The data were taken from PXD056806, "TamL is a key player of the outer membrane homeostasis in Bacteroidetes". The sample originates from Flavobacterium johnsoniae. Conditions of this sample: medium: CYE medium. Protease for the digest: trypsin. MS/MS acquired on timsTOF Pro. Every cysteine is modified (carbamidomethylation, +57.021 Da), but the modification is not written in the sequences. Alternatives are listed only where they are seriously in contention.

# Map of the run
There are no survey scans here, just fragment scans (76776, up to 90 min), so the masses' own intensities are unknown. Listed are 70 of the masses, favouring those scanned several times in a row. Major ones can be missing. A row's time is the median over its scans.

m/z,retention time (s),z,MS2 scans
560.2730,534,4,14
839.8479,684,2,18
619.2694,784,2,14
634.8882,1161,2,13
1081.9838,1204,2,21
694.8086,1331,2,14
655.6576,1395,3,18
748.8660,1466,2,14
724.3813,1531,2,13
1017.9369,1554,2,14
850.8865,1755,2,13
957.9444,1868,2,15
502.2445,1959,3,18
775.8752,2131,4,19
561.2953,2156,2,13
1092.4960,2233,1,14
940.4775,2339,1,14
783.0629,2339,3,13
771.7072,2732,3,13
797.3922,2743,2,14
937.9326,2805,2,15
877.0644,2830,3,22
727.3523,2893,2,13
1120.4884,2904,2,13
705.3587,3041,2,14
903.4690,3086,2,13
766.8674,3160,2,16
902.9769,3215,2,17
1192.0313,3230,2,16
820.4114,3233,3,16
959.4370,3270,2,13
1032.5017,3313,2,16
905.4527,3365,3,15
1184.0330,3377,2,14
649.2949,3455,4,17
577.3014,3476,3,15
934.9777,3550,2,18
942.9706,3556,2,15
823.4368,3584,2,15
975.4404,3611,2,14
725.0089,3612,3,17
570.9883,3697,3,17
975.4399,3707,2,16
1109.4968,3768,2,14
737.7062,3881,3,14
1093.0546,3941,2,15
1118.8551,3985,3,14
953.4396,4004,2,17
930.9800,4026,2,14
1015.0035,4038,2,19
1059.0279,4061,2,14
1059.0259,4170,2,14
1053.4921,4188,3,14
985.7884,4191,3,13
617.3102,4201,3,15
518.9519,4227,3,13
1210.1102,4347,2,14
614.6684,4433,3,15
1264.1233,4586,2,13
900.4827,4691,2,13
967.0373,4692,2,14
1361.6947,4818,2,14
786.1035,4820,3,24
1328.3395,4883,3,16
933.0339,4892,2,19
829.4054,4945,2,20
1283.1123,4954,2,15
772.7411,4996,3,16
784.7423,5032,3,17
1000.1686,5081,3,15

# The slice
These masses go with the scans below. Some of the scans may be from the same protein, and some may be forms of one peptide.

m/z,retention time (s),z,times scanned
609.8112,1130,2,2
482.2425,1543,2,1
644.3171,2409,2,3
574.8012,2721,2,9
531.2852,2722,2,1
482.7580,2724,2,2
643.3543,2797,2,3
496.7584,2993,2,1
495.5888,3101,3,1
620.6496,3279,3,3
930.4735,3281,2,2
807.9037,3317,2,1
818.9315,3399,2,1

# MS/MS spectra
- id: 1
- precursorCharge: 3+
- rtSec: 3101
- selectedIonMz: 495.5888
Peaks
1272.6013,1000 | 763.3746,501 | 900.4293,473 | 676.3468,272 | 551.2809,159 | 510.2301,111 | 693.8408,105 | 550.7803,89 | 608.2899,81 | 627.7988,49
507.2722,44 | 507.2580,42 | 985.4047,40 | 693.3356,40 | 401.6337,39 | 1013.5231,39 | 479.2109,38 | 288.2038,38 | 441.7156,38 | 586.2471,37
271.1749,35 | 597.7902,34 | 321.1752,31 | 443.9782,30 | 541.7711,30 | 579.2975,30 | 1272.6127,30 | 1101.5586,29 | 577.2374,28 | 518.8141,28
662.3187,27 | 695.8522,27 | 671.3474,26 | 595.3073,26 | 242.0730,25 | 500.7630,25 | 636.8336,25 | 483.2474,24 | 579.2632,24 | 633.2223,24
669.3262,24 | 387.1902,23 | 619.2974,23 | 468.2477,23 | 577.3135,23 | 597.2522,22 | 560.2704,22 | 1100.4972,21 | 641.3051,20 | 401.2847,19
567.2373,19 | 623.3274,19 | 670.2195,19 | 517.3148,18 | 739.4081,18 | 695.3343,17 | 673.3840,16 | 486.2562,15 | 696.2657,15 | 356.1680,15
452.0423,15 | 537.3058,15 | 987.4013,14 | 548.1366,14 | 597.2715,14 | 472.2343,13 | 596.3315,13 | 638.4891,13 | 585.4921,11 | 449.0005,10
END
Annotated peaks: y_2 +LR (288.2038); y_3 +L (401.2847); y_5 +CD (676.3468); y_6 +S (763.3746); y_7 +H (900.4293); y_8 +L (1013.5231); y_8(2+) (507.2580); y_9(2+) +S (550.7803); y_10(2+) +D (608.2899); y_11 +G (1272.6013); y_12(2+) +I (693.3356); b_5 (472.2343); y_2-17 (271.1749); y_7-18(2+) (441.7156); y_9-18(2+) (541.7711); y_11-18(2+) (627.7988)
Proposed sequence: VIGDSLHSCDLLR
Posterior probability: 99%

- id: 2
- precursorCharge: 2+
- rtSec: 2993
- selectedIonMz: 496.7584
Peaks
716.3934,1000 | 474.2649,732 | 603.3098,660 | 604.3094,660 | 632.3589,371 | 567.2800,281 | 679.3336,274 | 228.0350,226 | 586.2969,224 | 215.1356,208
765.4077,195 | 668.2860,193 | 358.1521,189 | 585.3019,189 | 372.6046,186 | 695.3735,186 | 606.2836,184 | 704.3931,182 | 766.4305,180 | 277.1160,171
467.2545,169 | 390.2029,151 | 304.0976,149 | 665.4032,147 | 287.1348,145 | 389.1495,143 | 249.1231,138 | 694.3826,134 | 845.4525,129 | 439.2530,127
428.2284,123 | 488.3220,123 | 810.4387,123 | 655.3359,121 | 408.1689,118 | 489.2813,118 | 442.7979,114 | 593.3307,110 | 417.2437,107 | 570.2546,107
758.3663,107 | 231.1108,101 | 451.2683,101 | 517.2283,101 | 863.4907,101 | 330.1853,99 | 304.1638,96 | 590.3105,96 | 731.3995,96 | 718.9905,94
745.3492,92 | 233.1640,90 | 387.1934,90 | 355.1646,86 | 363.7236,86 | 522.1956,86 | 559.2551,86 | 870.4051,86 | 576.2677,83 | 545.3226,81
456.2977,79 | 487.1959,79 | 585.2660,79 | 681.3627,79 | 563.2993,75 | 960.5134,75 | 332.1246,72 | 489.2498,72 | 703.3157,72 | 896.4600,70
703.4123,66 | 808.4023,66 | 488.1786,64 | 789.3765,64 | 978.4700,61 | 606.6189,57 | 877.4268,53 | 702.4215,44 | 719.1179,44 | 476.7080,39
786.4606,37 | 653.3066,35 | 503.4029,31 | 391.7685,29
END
Annotated peaks: y_2 +ER (304.1638); y_3 +I (417.2437); y_4 +G (474.2649); y_5 +E (603.3098); y_6 +L (716.3934); b_2 +EF (277.1160); b_3 +L (390.2029); b_5 +EG (576.2677); y_2-17 (287.1348); y_5-18 (585.3019); y_7-18 (845.4525); a_2 (249.1231)
Proposed sequence: EFLEGIER
Posterior probability: 99%

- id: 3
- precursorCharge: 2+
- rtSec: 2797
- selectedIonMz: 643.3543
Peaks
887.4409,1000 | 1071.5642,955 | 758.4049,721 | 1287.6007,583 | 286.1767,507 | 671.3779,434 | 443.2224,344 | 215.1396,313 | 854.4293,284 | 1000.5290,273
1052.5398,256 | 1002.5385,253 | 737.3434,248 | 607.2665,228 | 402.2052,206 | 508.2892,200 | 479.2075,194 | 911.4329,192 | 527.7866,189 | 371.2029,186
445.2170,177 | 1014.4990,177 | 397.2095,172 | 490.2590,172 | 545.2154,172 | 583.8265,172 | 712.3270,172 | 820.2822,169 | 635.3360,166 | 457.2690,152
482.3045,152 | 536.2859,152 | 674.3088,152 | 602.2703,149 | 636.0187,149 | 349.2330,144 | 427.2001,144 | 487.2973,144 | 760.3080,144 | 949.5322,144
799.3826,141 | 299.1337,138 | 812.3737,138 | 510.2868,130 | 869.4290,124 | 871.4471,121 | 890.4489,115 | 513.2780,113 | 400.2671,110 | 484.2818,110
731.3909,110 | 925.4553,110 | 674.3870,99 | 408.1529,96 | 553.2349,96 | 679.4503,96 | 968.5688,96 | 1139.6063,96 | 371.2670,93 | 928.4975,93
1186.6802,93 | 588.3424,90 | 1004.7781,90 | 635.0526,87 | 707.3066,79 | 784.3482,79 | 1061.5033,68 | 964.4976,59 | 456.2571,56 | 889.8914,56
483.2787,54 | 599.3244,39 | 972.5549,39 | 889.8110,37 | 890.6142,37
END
Annotated peaks: y_6 (671.3779); y_7 +S (758.4049); y_8 +E (887.4409); y_9 +L (1000.5290); y_10 +A (1071.5642); y_10(2+) (536.2859); b_2 +TL (215.1396); b_3 +A (286.1767); b_11 (1139.6063); y_8-18 (869.4290); y_11-18(2+) (583.8265); b_5-18 (510.2868)
Proposed sequence: TLALESPQEAVK
Posterior probability: 99%

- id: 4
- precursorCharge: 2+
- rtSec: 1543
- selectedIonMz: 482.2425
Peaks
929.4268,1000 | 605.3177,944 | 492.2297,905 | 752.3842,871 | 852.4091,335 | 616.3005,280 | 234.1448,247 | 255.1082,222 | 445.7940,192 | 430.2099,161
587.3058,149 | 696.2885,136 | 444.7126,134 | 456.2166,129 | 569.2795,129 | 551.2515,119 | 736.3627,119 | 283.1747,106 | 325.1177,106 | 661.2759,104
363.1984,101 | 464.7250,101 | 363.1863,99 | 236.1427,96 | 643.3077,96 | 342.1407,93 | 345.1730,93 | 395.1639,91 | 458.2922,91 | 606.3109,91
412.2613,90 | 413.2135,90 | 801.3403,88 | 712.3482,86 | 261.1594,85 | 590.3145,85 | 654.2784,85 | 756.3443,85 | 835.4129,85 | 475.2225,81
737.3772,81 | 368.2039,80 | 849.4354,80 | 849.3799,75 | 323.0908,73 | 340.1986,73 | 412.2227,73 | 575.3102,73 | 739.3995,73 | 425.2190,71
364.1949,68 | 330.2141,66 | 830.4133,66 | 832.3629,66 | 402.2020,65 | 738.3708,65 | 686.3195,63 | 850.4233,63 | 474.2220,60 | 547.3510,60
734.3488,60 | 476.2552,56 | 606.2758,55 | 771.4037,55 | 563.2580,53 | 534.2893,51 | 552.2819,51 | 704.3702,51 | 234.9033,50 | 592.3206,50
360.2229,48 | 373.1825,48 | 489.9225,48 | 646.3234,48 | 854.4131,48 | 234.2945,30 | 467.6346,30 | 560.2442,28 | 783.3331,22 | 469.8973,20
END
Annotated peaks: y_2 +SK (234.1448); y_3 +E (363.1863); y_4 +E (492.2297); y_5 +I (605.3177); y_6 +F (752.3842); y_7 +P (849.4354); y_7(2+) (425.2190); y_3-18 (345.1730); y_4-18 (474.2220); y_5-18 (587.3058); b_3-17 (342.1407); PFIEE internal (616.3005)
Proposed sequence: NPFIEESK
Posterior probability: 99%

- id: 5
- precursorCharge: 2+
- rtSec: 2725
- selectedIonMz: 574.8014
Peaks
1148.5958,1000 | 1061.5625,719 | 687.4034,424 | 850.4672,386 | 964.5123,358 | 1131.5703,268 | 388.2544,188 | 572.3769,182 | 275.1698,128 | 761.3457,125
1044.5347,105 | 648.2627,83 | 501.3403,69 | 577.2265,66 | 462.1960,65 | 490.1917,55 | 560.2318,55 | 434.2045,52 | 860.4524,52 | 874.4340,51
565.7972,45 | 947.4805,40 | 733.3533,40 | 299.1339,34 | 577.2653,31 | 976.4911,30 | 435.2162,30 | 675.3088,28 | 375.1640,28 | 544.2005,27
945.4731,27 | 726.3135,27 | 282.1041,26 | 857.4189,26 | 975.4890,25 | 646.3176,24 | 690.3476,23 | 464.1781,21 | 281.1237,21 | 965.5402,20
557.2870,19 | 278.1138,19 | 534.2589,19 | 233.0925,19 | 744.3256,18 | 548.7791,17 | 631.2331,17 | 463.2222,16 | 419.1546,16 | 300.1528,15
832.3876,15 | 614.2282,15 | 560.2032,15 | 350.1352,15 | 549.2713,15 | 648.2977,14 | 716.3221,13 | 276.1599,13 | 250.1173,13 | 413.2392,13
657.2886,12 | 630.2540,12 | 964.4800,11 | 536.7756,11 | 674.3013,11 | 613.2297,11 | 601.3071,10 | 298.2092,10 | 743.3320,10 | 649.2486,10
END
Annotated peaks: y_3 +AGK (275.1698); y_4 +I (388.2544); y_5 +I (501.3403); y_6 +A (572.3769); y_7 +D (687.4034); y_8 +Y (850.4672); y_9 +N (964.5123); y_10 +P (1061.5625); b_3 +SPN (299.1339); b_4 +Y (462.1960); b_5 +D (577.2265); b_6 +A (648.2627); b_7 +I (761.3457); b_8 +I (874.4340); b_9 +A (945.4731); y_9-17 (947.4805); y_10-17 (1044.5347); b_3-18 (281.1237); b_3-17 (282.1041); b_5-17 (560.2032); b_6-18 (630.2540); b_6-17 (631.2331); b_7-18 (743.3320); b_7-17 (744.3256); a_4 (434.2045); a_7 (733.3533); p-18(2+) (565.7972); p (1148.5958); NY-28 internal (250.1173); NY internal (278.1138); DAI internal (300.1528); YDA internal (350.1352); PNY internal (375.1640); DAII internal (413.2392); YDAI internal (463.2222); NYDA internal (464.1781); PNYD internal (490.1917)
Proposed sequence: SPNYDAIIAGK
Posterior probability: 99%

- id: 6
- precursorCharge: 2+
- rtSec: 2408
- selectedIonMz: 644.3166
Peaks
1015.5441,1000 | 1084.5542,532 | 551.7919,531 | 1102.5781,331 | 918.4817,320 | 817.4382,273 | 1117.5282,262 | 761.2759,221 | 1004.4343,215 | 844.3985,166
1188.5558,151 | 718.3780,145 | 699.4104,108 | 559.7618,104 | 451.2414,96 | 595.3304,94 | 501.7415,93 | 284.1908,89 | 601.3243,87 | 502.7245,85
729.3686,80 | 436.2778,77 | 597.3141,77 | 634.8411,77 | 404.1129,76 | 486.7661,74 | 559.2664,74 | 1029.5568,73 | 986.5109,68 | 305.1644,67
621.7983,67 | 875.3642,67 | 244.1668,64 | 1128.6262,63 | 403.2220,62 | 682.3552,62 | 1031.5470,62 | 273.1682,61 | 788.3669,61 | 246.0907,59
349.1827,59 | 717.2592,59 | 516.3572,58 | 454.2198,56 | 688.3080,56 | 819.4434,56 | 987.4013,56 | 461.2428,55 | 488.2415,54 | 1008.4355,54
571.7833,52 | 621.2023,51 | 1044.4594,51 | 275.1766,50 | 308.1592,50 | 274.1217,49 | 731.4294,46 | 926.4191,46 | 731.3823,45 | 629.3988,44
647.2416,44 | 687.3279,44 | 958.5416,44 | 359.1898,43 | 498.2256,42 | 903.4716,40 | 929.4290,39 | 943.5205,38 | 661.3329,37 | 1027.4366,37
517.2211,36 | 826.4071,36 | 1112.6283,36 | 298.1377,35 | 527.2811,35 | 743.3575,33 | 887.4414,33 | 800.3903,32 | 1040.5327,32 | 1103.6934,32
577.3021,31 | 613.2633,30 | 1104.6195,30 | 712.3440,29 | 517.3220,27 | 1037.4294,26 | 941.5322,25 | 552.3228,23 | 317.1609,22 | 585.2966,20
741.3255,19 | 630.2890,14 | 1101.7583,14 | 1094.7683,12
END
Annotated peaks: y_2 +PK (244.1668); y_3 +D (359.1898); y_4 +E (488.2415); y_5 +L (601.3243); y_6 +Q (729.3686); y_7 +D (844.3985); y_8 +C (1004.4343); y_8(2+) (502.7245); y_9 +I (1117.5282); y_9(2+) (559.2664); y_10 +A (1188.5558); b_7 (800.3903); b_8 +E (929.4290); b_9 +D (1044.4594); y_6-17 (712.3440); y_7-18 (826.4071); y_8-17 (987.4013); b_9-17 (1027.4366)
Proposed sequence: VAICDQLEDPK
Posterior probability: 99%

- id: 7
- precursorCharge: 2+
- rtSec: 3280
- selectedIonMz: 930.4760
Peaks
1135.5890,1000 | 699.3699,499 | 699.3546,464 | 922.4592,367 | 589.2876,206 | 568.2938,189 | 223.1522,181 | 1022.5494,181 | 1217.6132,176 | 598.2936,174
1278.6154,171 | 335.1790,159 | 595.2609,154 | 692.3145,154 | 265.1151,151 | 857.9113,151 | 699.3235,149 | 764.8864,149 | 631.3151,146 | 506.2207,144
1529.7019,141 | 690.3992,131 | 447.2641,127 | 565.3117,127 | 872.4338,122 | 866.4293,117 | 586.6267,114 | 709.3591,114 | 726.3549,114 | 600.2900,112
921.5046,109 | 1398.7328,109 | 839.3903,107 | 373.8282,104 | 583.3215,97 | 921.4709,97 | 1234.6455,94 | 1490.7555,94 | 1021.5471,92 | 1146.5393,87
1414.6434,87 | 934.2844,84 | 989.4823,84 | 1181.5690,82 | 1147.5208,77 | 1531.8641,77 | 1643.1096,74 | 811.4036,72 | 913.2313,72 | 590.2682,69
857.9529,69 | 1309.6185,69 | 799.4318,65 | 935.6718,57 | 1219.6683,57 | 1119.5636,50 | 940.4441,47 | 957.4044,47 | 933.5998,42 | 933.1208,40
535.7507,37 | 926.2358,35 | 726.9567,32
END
Annotated peaks: y_5 (583.3215); y_9 (1021.5471); y_10 +N (1135.5890); y_10(2+) (568.2938); y_11 +V (1234.6455); y_12(2+) +Y (699.3546); b_7 (839.3903); b_8 +T (940.4441); b_13 (1529.7019); y_5-18 (565.3117); y_11-17 (1217.6132); b_10-18 (1146.5393); b_10-17 (1147.5208); b_12-17(2+) (699.3235); a_7 (811.4036); p-18(2+) (921.4709); EYVN internal (506.2207)
Proposed sequence: GYLEYVNTSHIHDLAK
Posterior probability: 90%

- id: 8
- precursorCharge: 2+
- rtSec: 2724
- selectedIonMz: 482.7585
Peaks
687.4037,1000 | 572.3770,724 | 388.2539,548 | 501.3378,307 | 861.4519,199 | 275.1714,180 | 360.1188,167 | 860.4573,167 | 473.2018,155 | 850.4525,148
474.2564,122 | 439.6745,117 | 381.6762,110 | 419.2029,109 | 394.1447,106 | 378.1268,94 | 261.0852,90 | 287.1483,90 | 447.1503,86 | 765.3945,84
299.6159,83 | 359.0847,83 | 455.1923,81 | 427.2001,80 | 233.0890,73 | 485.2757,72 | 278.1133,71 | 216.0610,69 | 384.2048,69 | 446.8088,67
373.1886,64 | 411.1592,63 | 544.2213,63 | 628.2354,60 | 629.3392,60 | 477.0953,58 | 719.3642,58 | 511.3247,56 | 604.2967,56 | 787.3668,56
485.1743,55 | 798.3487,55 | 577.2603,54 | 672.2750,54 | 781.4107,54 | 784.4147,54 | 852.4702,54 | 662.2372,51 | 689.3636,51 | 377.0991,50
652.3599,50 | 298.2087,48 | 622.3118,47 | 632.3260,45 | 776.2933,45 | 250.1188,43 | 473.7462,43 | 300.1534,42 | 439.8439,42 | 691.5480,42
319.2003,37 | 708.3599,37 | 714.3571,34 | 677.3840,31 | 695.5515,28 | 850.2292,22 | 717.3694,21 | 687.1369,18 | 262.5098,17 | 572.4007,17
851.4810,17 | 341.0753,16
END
Relative to scan 5, this peptide measures about 184.09 Da lighter. The peaks in common include that scan's y_3, y_4, y_5, y_6 and y_7. Moved by the same mass: scan 5's b_4 to 278.1133 (b_2 here), b_7 to 577.2603 (b_5 here).
Annotated peaks: y_3 +AGK (275.1714); y_4 +I (388.2539); y_5 +I (501.3378); y_6 +A (572.3770); y_7 +D (687.4037); b_2 +NY (278.1133); b_5 +DAI (577.2603); b_2-17 (261.0852); b_4-17 (447.1503); a_2 (250.1188); p-18(2+) (473.7462); DAI internal (300.1534)
Proposed sequence: NYDAIIAGK
Posterior probability: 99%

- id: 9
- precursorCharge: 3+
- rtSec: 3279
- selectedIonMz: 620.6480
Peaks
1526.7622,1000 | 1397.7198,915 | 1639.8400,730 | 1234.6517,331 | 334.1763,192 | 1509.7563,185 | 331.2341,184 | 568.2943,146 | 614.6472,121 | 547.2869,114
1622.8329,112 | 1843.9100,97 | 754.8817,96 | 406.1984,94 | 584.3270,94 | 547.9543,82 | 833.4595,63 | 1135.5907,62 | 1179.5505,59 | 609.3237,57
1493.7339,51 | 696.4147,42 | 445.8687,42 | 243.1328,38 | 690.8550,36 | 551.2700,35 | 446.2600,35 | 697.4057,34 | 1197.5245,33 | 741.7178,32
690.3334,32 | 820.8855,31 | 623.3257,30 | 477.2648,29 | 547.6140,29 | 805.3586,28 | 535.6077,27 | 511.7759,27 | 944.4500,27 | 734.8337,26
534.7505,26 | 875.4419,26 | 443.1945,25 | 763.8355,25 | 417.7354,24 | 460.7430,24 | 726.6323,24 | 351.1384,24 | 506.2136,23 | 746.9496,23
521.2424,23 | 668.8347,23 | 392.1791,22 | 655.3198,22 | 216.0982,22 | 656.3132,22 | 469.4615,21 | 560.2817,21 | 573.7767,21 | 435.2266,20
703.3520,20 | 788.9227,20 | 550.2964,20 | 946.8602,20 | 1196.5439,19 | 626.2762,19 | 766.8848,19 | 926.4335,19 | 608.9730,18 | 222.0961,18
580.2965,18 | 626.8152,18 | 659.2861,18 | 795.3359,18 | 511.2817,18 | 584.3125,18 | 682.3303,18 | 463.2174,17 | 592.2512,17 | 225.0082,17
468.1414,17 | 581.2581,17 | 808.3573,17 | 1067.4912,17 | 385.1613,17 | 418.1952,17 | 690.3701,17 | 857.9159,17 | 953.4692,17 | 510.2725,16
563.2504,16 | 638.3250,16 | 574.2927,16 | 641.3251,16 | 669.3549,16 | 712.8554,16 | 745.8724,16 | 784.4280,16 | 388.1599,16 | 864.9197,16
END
The same neutral mass as scan 7, at another charge and at about the same time. Recurring here: that scan's y_10, y_10(2+) and y_11.
Annotated peaks: y_3 +LAK (331.2341); y_4 +D (446.2600); y_7 +HIH (833.4595); y_8(2+) +S (460.7430); y_9(2+) +T (511.2817); y_10 +N (1135.5907); y_10(2+) (568.2943); y_11 +V (1234.6517); y_12 +Y (1397.7198); y_13 +E (1526.7622); y_14 +L (1639.8400); y_14(3+) (547.2869); b_3 +GYL (334.1763); b_4 +E (463.2174); b_5 +Y (626.2762); y_11-17(2+) (609.3237); y_12-17(2+) (690.8550); y_13-18(2+) (754.8817); y_14-17 (1622.8329); a_4 (435.2266); p-18(3+) (614.6472); NT internal (216.0982); LE internal (243.1328); EYV internal (392.1791); YLE internal (406.1984)
Proposed sequence: GYLEYVNTSHIHDLAK
Posterior probability: 99%

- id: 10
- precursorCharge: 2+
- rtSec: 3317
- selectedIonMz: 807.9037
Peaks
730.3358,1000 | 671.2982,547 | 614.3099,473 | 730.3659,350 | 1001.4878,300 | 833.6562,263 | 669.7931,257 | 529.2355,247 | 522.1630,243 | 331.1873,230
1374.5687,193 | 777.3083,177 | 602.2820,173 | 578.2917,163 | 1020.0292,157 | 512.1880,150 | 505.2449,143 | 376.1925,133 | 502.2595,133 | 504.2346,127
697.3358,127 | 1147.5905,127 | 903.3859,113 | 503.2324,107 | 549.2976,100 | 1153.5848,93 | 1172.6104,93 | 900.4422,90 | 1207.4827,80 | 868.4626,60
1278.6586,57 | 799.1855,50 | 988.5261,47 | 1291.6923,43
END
Annotated peaks: y_4 (504.2346); y_6 +PE (730.3358); y_8 +GI (900.4422); y_9 +T (1001.4878); b_7 (614.3099); y_11-18 (1153.5848)
Proposed sequence: GTGLDGLTGIPEQNDK
Posterior probability: 90%

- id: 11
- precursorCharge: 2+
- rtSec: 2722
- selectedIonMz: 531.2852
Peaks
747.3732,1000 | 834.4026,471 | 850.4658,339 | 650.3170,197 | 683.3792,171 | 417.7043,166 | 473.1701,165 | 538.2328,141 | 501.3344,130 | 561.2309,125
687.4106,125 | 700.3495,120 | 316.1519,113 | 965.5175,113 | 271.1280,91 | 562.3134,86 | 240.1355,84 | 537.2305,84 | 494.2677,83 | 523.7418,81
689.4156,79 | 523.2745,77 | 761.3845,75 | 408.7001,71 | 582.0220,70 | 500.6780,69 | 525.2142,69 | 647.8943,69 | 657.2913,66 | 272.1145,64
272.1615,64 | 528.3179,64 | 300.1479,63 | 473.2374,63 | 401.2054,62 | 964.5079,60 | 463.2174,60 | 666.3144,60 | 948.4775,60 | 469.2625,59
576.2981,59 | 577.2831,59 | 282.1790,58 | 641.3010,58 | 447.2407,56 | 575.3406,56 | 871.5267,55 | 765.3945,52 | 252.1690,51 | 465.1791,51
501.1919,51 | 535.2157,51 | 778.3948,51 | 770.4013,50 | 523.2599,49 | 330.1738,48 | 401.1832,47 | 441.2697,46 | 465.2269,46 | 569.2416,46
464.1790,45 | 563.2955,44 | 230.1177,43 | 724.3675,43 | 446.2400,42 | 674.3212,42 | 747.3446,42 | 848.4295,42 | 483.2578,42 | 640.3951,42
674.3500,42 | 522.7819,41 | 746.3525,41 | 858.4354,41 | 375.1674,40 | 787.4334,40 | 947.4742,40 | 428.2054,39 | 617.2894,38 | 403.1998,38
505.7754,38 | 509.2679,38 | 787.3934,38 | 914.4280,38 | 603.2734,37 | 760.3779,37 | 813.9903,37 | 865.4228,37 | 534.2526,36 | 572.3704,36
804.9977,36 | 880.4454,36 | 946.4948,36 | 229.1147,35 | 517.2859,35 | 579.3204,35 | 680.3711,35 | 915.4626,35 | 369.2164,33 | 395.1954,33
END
Against scan 5, the neutral mass is about 87.03 Da lighter. Shared peaks include scan 5's y_5, y_6, y_7, y_8 and y_9. Moved by the same mass: scan 5's b_4 to 375.1674 (b_3 here), b_6 to 561.2309 (b_5 here), b_7 to 674.3212 (b_6 here), b_8 to 787.3934 (b_7 here), b_9 to 858.4354 (b_8 here).
Annotated peaks: y_5 (501.3344); y_6 +A (572.3704); y_7 +D (687.4106); y_8 +Y (850.4658); y_9 +N (964.5079); b_3 +PNY (375.1674); b_5 +DA (561.2309); b_6 +I (674.3212); b_7 +I (787.3934); b_8 +A (858.4354); b_9 +G (915.4626); y_9-18 (946.4948); y_9-17 (947.4742); b_4-17 (473.1701); b_6-17 (657.2913); p-17(2+) (522.7819)
Proposed sequence: PNYDAIIAGK
Posterior probability: 99%

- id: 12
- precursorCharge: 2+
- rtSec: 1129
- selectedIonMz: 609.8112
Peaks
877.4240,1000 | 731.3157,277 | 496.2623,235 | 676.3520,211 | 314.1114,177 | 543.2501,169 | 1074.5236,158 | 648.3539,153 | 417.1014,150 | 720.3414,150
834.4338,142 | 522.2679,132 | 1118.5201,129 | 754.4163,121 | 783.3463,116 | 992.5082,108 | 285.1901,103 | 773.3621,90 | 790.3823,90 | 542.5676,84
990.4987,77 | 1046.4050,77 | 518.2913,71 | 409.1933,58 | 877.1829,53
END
Annotated peaks: y_5 (676.3520); y_6 +N (790.3823); y_7 +S (877.4240); y_8 +I (990.4987); y_6-17 (773.3621)
Proposed sequence: EVISNCQQIK
Posterior probability: 90%

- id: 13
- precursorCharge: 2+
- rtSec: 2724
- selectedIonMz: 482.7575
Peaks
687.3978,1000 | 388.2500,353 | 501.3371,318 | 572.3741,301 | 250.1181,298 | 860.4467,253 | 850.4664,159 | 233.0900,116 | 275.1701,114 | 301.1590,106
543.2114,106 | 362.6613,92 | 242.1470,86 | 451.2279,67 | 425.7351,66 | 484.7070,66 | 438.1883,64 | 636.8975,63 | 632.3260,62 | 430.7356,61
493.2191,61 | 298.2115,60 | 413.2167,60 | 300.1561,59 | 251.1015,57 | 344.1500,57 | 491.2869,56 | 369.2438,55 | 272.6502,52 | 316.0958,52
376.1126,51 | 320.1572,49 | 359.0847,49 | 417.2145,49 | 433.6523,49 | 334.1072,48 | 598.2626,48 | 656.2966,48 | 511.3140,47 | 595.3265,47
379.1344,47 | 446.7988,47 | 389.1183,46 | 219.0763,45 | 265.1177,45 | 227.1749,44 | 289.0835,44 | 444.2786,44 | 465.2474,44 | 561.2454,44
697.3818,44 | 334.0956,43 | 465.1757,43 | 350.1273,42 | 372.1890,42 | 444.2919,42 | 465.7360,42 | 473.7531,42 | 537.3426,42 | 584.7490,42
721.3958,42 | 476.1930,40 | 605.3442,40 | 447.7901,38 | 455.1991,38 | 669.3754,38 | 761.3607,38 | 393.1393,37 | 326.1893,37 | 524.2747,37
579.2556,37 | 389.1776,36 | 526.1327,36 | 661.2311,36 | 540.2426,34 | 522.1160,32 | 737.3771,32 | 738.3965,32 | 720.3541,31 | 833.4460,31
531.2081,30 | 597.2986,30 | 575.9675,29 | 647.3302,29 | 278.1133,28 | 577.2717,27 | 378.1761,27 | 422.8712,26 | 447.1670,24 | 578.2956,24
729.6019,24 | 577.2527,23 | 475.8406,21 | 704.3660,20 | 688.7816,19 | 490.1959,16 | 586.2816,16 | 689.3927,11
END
Same precursor as scan 8 and at about the same time. Recurring here: scan 8's b_2, b_5, y_3, y_4, y_5, y_6 and y_7.
Annotated peaks: y_3 +AGK (275.1701); y_4 +I (388.2500); y_5 +I (501.3371); y_6 +A (572.3741); y_7 +D (687.3978); y_8 +Y (850.4664); y_8(2+) (425.7351); b_2 +NY (278.1133); b_3 +D (393.1393); b_5 +AI (577.2527); y_8-17 (833.4460); b_3-17 (376.1126); a_2 (250.1181); p-18(2+) (473.7531); II internal (227.1749); IAG internal (242.1470); AII internal (298.2115); DAI internal (300.1561)
Proposed sequence: NYDAIIAGK
Posterior probability: 99%

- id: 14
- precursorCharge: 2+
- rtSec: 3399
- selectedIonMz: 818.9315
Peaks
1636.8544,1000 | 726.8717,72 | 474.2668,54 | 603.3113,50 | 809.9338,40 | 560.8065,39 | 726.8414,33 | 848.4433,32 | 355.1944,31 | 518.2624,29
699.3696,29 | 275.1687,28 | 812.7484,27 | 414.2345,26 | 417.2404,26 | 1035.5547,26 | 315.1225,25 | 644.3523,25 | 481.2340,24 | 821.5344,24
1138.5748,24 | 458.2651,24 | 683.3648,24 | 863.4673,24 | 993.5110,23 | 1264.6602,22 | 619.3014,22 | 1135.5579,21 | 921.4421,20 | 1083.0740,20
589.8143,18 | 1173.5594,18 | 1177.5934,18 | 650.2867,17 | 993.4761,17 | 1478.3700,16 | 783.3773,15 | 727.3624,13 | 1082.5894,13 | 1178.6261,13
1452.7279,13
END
Compared with scan 2, the neutral mass is about 644.35 Da heavier. The peaks in common include that scan's y_3, y_4 and y_5.
Annotated peaks: y_3 +IER (417.2404); y_4 +G (474.2668); y_5 +E (603.3113); y_7 +FL (863.4673); y_9(2+) +KE (560.8065); y_11 +SG (1264.6602); y_12(2+) +T (683.3648); y_13 +S (1452.7279); y_13(2+) (726.8717); y_6-17 (699.3696); b_4-18 (355.1944); p-18(2+) (809.9338); p (1636.8544)
Proposed sequence: AISTSGKEFLEGIER
Posterior probability: 99%

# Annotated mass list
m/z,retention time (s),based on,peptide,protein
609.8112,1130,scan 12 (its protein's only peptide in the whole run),EVISNCQQIK,aat (rests on one peptide)
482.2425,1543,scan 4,NPFIEESK,Quinol:cytochrome c oxidoreductase quinone-binding subunit 2 (A0A1M6RC66)
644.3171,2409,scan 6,VAICDQLEDPK,mutS
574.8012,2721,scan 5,SPNYDAIIAGK,Quinol:cytochrome c oxidoreductase quinone-binding subunit 2 (A0A1M6RC66)
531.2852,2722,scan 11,PNYDAIIAGK,Quinol:cytochrome c oxidoreductase quinone-binding subunit 2 (A0A1M6RC66)
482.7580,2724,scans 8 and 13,NYDAIIAGK,Quinol:cytochrome c oxidoreductase quinone-binding subunit 2 (A0A1M6RC66)
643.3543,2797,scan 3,TLALESPQEAVK,mutS
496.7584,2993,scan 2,EFLEGIER,mutS
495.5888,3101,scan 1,VIGDSLHSCDLLR,mutS
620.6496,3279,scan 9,GYLEYVNTSHIHDLAK,Quinol:cytochrome c oxidoreductase quinone-binding subunit 2 (A0A1M6RC66)
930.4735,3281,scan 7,GYLEYVNTSHIHDLAK,Quinol:cytochrome c oxidoreductase quinone-binding subunit 2 (A0A1M6RC66)
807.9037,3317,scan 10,GTGLDGLTGIPEQNDK,tilS
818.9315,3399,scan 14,AISTSGKEFLEGIER,mutS

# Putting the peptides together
- Scans 1, 2, 3, 6 and 14: 5 peptides of DNA mismatch repair protein MutS (mutS, A5FJ63). These scans cover residues 90-100, 383-407 and 441-455 of its 868 residues.
- Scans 4, 5, 7, 8, 9, 11 and 13: 5 peptides of Quinol:cytochrome c oxidoreductase quinone-binding subunit 2 (SAMN05444388_101276, A0A1M6RC66). These scans cover residues 187-197, 305-320 and 453-460 of its 464 residues.